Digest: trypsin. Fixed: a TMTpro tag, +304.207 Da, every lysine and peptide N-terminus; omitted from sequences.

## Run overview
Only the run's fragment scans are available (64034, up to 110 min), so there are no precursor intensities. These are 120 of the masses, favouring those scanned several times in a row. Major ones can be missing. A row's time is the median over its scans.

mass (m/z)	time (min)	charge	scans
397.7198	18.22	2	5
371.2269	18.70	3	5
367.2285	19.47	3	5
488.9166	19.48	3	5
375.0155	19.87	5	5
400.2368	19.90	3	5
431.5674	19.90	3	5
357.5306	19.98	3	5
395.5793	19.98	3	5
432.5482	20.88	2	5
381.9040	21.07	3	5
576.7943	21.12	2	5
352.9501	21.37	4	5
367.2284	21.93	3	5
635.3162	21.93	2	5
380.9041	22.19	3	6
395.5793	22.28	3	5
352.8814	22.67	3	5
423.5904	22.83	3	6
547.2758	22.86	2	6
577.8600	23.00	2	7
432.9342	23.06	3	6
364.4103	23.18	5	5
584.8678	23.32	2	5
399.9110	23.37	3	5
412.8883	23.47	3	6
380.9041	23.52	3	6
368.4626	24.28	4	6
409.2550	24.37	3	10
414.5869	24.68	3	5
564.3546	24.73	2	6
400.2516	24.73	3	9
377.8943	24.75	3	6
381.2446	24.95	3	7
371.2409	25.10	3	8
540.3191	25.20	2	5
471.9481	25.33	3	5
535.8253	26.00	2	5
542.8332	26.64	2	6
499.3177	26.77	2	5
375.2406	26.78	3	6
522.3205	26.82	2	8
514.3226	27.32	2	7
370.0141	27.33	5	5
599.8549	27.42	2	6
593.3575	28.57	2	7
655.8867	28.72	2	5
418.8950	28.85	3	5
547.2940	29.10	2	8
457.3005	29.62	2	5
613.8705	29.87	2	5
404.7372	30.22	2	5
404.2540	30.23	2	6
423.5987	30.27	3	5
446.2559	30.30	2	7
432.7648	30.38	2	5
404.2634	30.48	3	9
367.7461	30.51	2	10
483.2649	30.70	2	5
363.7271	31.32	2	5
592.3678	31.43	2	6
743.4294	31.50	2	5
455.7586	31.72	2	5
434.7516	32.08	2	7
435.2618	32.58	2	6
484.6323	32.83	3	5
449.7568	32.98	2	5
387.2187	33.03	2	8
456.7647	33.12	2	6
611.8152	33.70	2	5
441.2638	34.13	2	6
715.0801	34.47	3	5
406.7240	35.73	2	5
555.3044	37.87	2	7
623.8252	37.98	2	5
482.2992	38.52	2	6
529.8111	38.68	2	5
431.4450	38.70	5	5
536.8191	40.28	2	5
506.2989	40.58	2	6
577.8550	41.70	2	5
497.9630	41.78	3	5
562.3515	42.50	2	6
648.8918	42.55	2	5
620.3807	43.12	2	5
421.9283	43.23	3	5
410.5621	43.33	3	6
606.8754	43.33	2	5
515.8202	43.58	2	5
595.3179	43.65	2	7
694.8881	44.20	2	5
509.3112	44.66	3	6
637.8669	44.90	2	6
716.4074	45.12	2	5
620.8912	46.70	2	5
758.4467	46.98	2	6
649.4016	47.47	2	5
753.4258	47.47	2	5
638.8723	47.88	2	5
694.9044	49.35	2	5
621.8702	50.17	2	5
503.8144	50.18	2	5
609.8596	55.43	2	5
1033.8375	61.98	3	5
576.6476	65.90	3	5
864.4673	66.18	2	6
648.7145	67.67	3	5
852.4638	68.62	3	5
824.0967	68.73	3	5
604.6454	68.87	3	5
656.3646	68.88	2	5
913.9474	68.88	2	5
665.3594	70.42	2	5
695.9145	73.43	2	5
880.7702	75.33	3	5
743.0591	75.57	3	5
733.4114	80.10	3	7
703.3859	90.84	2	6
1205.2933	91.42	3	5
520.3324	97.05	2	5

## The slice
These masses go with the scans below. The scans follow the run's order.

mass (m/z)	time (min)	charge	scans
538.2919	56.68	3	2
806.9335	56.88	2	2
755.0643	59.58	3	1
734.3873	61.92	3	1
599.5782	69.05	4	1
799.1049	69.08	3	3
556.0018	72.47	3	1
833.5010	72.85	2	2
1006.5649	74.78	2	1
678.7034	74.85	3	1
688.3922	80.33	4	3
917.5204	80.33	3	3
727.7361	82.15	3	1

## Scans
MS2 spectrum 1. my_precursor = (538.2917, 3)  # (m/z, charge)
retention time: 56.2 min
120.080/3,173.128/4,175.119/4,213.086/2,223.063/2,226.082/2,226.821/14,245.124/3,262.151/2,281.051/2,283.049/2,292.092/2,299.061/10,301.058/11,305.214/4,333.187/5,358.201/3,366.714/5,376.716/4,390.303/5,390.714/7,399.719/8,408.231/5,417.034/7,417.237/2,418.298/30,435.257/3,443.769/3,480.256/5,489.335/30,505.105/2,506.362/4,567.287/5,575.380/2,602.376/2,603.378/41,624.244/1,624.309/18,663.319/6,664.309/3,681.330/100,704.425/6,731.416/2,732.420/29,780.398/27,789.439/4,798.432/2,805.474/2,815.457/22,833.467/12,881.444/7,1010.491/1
Best candidate: LANETVGGSFASR - 0.99
Marked peaks: 175.119: y1; 262.151: y2; 333.187: y3; 480.256: y4; 567.287: y5; 624.309: y6; 681.330: y7; 780.398: y8; 881.444: y9; 1010.491: y10; 418.298: b1; 489.335: b2; 603.378: b3; 732.420: b4; 833.467: b5; 245.124: y2-NH3; 663.319: y7-H2O; 664.309: y7-NH3; 815.457: b5-H2O; 390.303: a1; 575.380: a3; 704.425: a4; 805.474: a5; 120.080: imm F; 305.214: intact tag

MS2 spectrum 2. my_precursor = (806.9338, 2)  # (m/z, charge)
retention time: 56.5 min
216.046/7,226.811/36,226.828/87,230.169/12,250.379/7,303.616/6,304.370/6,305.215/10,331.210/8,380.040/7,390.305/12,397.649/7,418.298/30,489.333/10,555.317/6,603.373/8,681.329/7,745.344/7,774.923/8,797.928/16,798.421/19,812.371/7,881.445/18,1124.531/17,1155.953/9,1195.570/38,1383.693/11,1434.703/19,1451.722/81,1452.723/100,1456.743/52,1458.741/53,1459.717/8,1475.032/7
Same neutral mass as scan 1, in a different charge state and at about the same time. The peaks in common include that scan's b1, b2, b3, y7 and y9.
Best candidate: LANETVGGSFASR - 0.90
Marked peaks: 681.329: y7; 881.445: y9; 1124.531: y11; 1195.570: y12; 418.298: b1; 489.333: b2; 603.373: b3; 390.305: a1; 797.928: prec-H2O++; 798.421: prec-NH3++; 305.215: intact tag

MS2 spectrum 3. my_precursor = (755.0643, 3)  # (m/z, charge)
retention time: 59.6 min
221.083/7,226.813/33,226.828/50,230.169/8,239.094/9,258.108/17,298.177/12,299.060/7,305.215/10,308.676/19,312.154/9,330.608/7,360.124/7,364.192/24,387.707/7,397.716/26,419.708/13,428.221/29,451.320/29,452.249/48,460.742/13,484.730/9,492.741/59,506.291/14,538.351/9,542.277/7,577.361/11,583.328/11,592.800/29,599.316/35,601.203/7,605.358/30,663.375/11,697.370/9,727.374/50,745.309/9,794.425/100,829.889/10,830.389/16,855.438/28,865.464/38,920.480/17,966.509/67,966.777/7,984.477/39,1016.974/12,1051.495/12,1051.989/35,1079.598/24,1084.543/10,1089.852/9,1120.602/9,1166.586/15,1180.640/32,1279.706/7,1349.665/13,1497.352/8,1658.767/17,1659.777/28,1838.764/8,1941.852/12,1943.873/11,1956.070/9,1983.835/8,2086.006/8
Best candidate: M(+15.99)FQQEVTITAPNGLHTR - 0.99
Marked peaks: 583.328: y5; 697.370: y6; 794.425: y7; 397.716: y7++; 865.464: y8; 966.509: y9; 1079.598: y10; 1180.640: y11; 1279.706: y12; 452.249: b1; 599.316: b2; 727.374: b3; 855.438: b4; 984.477: b5; 663.375: b3-CH4SO; 920.480: b5-CH4SO; 1166.586: b7-H2O; 258.108: internal-QE; 305.215: intact tag

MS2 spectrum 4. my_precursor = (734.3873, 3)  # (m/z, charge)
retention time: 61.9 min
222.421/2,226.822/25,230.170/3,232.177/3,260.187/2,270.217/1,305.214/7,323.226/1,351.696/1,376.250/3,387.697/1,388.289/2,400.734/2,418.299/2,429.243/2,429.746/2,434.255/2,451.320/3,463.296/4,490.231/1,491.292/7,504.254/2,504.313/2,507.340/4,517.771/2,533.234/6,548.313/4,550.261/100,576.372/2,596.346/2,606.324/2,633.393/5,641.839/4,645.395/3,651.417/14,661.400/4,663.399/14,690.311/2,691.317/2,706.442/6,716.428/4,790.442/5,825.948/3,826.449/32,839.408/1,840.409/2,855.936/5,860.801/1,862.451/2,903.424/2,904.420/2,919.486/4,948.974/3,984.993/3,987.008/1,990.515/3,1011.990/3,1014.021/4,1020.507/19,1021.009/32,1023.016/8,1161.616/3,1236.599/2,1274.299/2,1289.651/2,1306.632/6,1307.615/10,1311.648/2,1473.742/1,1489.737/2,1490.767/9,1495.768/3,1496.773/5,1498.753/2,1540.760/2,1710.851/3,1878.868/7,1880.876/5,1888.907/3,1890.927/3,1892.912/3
Best candidate: WGIEEAKNDPYDR - 0.99
Marked peaks: 550.261: y4; 606.324: y7++; 641.839: y8++; 1540.760: y10; 1710.851: y12; 855.936: y12++; 491.292: b1; 548.313: b2; 661.400: b3; 790.442: b4; 919.486: b5; 990.515: b6; 826.449: b9++; 1014.021: b12++; 533.234: y4-NH3; 463.296: a1; 633.393: internal-EAK; 305.214: intact tag

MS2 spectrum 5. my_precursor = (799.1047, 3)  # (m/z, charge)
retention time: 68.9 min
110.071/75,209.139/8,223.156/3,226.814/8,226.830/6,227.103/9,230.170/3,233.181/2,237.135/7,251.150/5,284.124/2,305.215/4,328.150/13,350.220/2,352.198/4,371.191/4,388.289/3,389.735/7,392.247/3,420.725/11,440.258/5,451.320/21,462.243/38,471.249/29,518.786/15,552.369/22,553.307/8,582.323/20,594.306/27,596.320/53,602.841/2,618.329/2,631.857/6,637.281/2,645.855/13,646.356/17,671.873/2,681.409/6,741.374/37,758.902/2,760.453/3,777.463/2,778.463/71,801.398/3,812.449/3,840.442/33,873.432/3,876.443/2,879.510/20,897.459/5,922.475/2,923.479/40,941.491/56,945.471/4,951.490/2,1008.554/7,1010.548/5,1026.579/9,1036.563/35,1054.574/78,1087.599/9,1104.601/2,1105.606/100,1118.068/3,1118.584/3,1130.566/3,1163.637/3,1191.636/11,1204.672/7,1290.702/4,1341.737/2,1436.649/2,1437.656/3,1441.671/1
Best candidate: SSDFVTLHVPETPETK - 0.99
Marked peaks: 451.320: y1; 552.369: y2; 681.409: y3; 778.463: y4; 389.735: y4++; 879.510: y5; 440.258: y5++; 1008.554: y6; 1105.606: y7; 553.307: y7++; 1204.672: y8; 602.841: y8++; 1341.737: y9; 392.247: b1; 594.306: b3; 741.374: b4; 840.442: b5; 941.491: b6; 1054.574: b7; 1191.636: b8; 596.320: b8++; 1290.702: b9; 645.855: b9++; 758.902: b11++; 922.475: b14++; 760.453: y4-H2O; 1087.599: y7-H2O; 923.479: b6-H2O; 1036.563: b7-H2O; 812.449: a5; 1026.579: a7; 1163.637: a8; 209.139: internal-HV-CO; 223.156: internal-LH-CO; 227.103: internal-PE; 237.135: internal-HV; 251.150: internal-LH; 328.150: internal-PET; 350.220: internal-LHV; 352.198: internal-TLH; 110.071: imm H; 305.215: intact tag; 646.356: b9++ M+1

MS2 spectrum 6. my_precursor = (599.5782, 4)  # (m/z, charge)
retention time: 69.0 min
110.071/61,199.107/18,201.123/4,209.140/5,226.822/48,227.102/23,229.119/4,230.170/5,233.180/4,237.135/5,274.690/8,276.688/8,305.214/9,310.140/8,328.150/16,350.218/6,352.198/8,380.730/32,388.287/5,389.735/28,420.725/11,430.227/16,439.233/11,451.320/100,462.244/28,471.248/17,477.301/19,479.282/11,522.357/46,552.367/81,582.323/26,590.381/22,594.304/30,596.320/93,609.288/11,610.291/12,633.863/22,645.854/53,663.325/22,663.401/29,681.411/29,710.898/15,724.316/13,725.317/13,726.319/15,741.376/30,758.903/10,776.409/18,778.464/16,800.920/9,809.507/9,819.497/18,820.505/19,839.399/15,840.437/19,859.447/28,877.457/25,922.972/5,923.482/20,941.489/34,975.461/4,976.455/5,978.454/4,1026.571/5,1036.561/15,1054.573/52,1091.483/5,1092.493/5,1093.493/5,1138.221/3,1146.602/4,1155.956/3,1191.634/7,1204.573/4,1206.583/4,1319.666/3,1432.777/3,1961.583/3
Same neutral mass as scan 5, in a different charge state and at about the same time. Shared peaks include that scan's b8++, b9++, b11++, y1, y2, y3, y4 and y4++.
Best candidate: SSDFVTLHVPETPETK - 0.99
Marked peaks: 451.320: y1; 552.367: y2; 276.688: y2++; 681.411: y3; 778.464: y4; 389.735: y4++; 479.282: b2; 594.304: b3; 741.376: b4; 840.437: b5; 941.489: b6; 1054.573: b7; 1191.634: b8; 596.320: b8++; 645.854: b9++; 758.903: b11++; 663.401: y3-H2O; 380.730: y4-H2O++; 923.482: b6-H2O; 1036.561: b7-H2O; 199.107: internal-TP; 201.123: internal-VT; 209.140: internal-HV-CO; 227.102: internal-PE; 237.135: internal-HV; 310.140: internal-PET-H2O; 328.150: internal-PET; 350.218: internal-LHV; 352.198: internal-TLH; 110.071: imm H; 305.214: intact tag

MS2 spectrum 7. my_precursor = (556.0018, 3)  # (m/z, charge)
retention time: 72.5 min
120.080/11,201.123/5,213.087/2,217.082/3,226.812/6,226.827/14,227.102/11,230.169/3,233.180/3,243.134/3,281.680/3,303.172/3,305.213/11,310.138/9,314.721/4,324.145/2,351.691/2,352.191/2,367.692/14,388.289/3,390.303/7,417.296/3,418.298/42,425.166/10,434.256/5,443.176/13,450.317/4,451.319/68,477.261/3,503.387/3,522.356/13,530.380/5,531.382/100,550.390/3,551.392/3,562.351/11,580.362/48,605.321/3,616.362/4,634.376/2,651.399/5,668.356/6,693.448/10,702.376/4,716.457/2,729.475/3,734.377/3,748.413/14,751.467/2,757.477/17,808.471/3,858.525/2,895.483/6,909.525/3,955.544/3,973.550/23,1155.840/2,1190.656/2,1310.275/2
Best candidate: ILPETDLEK - 0.99
Marked peaks: 451.319: y1; 580.362: y2; 693.448: y3; 808.471: y4; 909.525: y5; 418.298: b1; 531.382: b2; 757.477: b4; 858.525: b5; 973.550: b6; 562.351: y2-H2O; 281.680: y2-H2O++; 955.544: b6-H2O; 390.303: a1; 503.387: a2; 217.082: internal-TD; 227.102: internal-PE; 243.134: internal-LE; 443.176: internal-PETD; 305.213: intact tag
Likely also present: ELSNFVTGSTEVEAK, 4+, precursor 555.56. Ions: 522.356: y2; 634.376: b3; 651.399: y3; 748.413: b4; 895.483: b5

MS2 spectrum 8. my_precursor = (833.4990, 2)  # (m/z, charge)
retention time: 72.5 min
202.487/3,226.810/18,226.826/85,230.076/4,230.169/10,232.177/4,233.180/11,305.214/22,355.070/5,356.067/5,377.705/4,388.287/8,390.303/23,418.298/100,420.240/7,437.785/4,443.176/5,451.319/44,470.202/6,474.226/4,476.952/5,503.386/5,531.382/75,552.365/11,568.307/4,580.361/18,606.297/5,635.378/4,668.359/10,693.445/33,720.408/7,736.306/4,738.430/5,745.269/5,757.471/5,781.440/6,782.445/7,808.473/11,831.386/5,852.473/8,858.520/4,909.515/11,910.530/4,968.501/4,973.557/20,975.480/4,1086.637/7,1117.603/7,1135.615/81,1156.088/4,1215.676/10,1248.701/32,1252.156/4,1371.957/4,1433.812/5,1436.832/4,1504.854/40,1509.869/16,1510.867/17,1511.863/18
Same neutral mass as scan 7, in a different charge state and at about the same time. Shared peaks include that scan's b4, b5, b6, y1, y2, y3, y4 and y5.
Best candidate: ILPETDLEK - 0.99
Marked peaks: 451.319: y1; 580.361: y2; 693.445: y3; 808.473: y4; 909.515: y5; 1135.615: y7; 568.307: y7++; 1248.701: y8; 418.298: b1; 531.382: b2; 757.471: b4; 858.520: b5; 973.557: b6; 1086.637: b7; 1215.676: b8; 1117.603: y7-H2O; 390.303: a1; 503.386: a2; 443.176: internal-PETD; 305.214: intact tag

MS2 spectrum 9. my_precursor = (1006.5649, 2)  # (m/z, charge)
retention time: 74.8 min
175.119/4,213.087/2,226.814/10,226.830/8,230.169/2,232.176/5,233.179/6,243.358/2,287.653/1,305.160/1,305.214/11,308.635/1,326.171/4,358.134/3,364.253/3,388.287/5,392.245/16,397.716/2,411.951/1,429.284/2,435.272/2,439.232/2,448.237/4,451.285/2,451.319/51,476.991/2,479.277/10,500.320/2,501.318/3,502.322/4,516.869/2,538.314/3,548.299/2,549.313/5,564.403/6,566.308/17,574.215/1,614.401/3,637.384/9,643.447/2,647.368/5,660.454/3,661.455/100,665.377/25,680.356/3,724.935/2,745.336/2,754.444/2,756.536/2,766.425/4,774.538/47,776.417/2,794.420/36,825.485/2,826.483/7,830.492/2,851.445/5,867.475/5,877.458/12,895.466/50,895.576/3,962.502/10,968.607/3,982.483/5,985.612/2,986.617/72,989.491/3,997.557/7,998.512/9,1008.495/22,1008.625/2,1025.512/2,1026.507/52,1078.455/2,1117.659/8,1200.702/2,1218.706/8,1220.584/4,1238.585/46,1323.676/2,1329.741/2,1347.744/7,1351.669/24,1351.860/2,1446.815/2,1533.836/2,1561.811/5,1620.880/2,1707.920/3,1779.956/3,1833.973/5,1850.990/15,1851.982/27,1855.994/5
Best candidate: SSSVETMPDLPLK - 0.99
Marked peaks: 451.319: y1; 564.403: y2; 661.455: y3; 774.538: y4; 986.617: y6; 1117.659: y7; 1218.706: y8; 1347.744: y9; 1446.815: y10; 1533.836: y11; 1620.880: y12; 392.245: b1; 479.277: b2; 566.308: b3; 665.377: b4; 794.420: b5; 895.466: b6; 1026.507: b7; 1238.585: b9; 1351.669: b10; 1561.811: b12; 643.447: y3-H2O; 968.607: y6-H2O; 1200.702: y8-H2O; 1329.741: y9-H2O; 548.299: b3-H2O; 647.368: b4-H2O; 877.458: b6-H2O; 1008.495: b7-H2O; 1220.584: b9-H2O; 364.253: a1; 451.285: a2; 538.314: a3; 637.384: a4; 766.425: a5; 867.475: a6; 998.512: a7; 1323.676: a10; 997.557: prec-H2O++; 213.087: internal-PD; 326.171: internal-PDL; 305.214: intact tag

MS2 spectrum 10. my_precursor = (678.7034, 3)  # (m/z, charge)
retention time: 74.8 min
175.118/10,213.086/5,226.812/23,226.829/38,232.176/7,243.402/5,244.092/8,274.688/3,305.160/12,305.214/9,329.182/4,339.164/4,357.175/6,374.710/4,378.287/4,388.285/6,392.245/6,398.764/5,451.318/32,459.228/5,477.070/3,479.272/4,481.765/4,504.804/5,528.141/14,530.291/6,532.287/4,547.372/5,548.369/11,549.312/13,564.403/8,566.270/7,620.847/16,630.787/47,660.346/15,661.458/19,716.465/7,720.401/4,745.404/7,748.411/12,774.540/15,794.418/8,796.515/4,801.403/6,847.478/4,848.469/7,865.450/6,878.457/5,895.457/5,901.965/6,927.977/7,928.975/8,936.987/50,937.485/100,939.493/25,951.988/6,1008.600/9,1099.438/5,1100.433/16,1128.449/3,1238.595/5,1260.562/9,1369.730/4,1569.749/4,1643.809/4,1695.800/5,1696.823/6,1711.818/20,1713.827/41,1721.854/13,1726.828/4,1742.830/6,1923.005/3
Compared with scan 9, this peptide measures about 21.97 Da heavier. Shared peaks include that scan's b1, b2, b5, y1, y2, y3 and y4. Shifted by that mass: scan 9's b9 to 1260.562, y6 to 1008.600, y9 to 1369.730.
Best candidate: SSSVETMPDLPLK, carrying a sodium ion in place of a proton (+21.982 Da) at an undetermined site - 0.90
Marked peaks: 451.318: y1; 564.403: y2; 661.458: y3; 774.540: y4; 1008.600: y6; 504.804: y6++; 620.847: y8++; 1369.730: y9; 392.245: b1; 479.272: b2; 794.418: b5; 1260.562: b9; 547.372: y2-NH3; 305.214: intact tag

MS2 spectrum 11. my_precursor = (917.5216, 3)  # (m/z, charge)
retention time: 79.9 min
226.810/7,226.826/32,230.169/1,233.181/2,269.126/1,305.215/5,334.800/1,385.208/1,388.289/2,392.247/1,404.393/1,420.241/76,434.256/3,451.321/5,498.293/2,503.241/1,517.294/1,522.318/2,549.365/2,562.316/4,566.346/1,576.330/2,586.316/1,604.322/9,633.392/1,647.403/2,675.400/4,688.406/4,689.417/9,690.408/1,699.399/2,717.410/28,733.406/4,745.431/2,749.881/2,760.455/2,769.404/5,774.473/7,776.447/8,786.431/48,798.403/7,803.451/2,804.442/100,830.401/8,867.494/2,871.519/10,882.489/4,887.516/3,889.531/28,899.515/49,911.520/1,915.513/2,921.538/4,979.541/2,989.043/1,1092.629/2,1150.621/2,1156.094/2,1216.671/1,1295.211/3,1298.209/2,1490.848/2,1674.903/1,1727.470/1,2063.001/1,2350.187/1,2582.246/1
Best candidate: EQIVFPEIN(+0.98)YDKVDK - 0.85
Marked peaks: 451.321: y1; 566.346: y2; 549.365: y4++; 688.406: y6++; 1490.848: y7; 915.513: y10++; 989.043: y11++; 434.256: b1; 562.316: b2; 675.400: b3; 774.473: b4; 921.538: b5; 1150.621: b14++; 647.403: a3; 911.520: prec-H2O+++; 305.215: intact tag

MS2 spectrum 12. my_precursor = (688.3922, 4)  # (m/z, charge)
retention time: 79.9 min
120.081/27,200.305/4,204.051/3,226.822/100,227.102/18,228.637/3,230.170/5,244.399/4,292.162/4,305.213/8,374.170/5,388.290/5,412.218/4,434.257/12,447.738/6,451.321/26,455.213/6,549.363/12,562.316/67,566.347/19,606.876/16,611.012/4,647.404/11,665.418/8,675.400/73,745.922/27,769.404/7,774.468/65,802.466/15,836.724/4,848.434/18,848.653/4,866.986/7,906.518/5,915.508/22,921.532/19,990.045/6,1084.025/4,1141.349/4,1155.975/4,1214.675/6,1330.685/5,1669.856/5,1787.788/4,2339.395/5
The same neutral mass as scan 11, in a different charge state and at about the same time. Recurring here: that scan's b2, b3, b4, b5, y1, y2, y4++ and y10++.
Best candidate: EQIVFPEIN(+0.98)YDKVDK - 0.95
Marked peaks: 451.321: y1; 566.347: y2; 665.418: y3; 549.363: y4++; 606.876: y5++; 745.922: y7++; 802.466: y8++; 866.986: y9++; 915.508: y10++; 434.257: b1; 562.316: b2; 675.400: b3; 774.468: b4; 921.532: b5; 647.404: a3; 227.102: internal-PE; 374.170: internal-FPE; 455.213: internal-PEIN(+0.98); 120.081: imm F; 305.213: intact tag

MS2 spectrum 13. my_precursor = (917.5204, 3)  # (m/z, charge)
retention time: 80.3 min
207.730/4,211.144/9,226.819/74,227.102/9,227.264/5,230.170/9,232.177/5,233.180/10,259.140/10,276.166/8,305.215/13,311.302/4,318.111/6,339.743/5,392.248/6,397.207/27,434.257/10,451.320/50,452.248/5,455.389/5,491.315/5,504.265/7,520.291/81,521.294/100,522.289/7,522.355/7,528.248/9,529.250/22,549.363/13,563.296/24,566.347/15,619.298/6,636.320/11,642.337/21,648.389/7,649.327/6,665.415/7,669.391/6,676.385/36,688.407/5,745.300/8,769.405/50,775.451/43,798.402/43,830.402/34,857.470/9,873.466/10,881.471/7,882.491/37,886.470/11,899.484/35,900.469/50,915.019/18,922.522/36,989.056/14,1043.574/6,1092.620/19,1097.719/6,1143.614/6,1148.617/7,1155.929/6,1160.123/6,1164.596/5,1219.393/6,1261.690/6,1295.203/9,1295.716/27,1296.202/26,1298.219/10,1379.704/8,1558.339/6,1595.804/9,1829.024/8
Same neutral mass as scan 12, in a different charge state and at about the same time. A modification may sit on another residue here, which would move the fragments between the two sites. Shared peaks include scan 12's b1, y1, y2, y3 and y4++.
Best candidate: EQ(+0.98)IVFPEINYDKVDK - 0.99
Marked peaks: 451.320: y1; 566.347: y2; 665.415: y3; 1097.719: y4; 549.363: y4++; 688.407: y6++; 1829.024: y10; 915.019: y10++; 434.257: b1; 563.296: b2; 676.385: b3; 775.451: b4; 922.522: b5; 1148.617: b7; 1261.690: b8; 1043.574: b12++; 648.389: a3; 305.215: intact tag

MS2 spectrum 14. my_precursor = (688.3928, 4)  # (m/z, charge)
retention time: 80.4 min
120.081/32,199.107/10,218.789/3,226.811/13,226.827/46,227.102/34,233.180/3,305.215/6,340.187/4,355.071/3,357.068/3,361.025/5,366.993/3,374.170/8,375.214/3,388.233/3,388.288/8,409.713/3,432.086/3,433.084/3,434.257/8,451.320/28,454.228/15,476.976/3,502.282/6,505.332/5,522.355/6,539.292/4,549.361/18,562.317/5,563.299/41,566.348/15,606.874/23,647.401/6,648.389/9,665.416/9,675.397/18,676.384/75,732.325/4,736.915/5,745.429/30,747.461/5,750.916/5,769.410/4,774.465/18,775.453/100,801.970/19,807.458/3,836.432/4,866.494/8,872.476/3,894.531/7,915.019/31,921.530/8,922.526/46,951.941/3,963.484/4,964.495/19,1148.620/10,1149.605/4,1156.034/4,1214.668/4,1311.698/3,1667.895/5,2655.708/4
Same neutral mass as scan 11, in a different charge state and at about the same time. A modification may sit on another residue here, which would move the fragments between the two sites. The peaks in common include that scan's b1, y1, y2 and y4++.
Best candidate: EQ(+0.98)IVFPEINYDKVDK - 0.98
Marked peaks: 451.320: y1; 566.348: y2; 665.416: y3; 549.361: y4++; 606.874: y5++; 745.429: y7++; 801.970: y8++; 866.494: y9++; 915.019: y10++; 434.257: b1; 563.299: b2; 676.384: b3; 775.453: b4; 922.526: b5; 1148.620: b7; 647.401: y3-H2O; 736.915: y7-NH3++; 648.389: a3; 747.461: a4; 894.531: a5; 199.107: internal-PE-CO; 227.102: internal-PE; 340.187: internal-PEI; 374.170: internal-FPE; 454.228: internal-PEIN; 732.325: internal-PEINYD; 120.081: imm F; 305.215: intact tag

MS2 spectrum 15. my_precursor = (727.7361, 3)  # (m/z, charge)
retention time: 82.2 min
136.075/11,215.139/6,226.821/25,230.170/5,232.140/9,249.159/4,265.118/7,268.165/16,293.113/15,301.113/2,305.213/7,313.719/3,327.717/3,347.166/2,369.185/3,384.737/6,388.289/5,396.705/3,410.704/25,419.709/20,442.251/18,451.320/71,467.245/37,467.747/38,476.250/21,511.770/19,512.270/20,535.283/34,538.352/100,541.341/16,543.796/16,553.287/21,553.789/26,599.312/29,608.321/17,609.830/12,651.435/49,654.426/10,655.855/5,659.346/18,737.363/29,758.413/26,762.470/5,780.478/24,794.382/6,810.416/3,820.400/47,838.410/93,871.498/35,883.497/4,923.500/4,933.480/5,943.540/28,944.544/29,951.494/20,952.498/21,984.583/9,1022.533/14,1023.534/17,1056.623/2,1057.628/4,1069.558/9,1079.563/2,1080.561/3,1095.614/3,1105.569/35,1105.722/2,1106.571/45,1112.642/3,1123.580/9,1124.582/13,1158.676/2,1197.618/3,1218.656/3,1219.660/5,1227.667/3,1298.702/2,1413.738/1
Best candidate: HVINDADQIIVALQDGR - 0.99
Marked peaks: 232.140: y2; 347.166: y3; 659.346: y6; 758.413: y7; 871.498: y8; 984.583: y9; 1112.642: y10; 1227.667: y11; 1298.702: y12; 1413.738: y13; 541.341: b2; 654.426: b3; 327.717: b3++; 384.737: b4++; 883.497: b5; 442.251: b5++; 1069.558: b7; 535.283: b7++; 1197.618: b8; 599.312: b8++; 655.855: b9++; 1095.614: y10-NH3; 305.213: intact tag
Likely also present: TSDETIATIYELSK, 3+, precursor 727.07. Ions: 451.320: y1; 538.352: y2; 608.321: b3; 651.435: y3; 737.363: b4; 780.478: y4; 838.410: b5; 943.540: y5; 951.494: b6; 1022.533: b7; 1056.623: y6; 1123.580: b8

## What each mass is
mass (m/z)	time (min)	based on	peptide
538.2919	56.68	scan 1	LANETVGGSFASR
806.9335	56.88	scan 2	LANETVGGSFASR
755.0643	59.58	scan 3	M(+15.99)FQQEVTITAPNGLHTR
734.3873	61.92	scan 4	WGIEEAKNDPYDR
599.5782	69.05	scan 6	SSDFVTLHVPETPETK
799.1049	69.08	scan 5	SSDFVTLHVPETPETK
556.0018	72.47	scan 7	ILPETDLEK
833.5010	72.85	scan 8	ILPETDLEK
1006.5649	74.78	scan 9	SSSVETMPDLPLK
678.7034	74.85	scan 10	SSSVETMPDLPLK and a sodium ion in place of a proton (+21.982 Da), position not fixed by the fragments
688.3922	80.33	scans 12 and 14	EQ(+0.98)IVFPEINYDKVDK
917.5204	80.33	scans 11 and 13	EQ(+0.98)IVFPEINYDKVDK
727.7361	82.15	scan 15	HVINDADQIIVALQDGR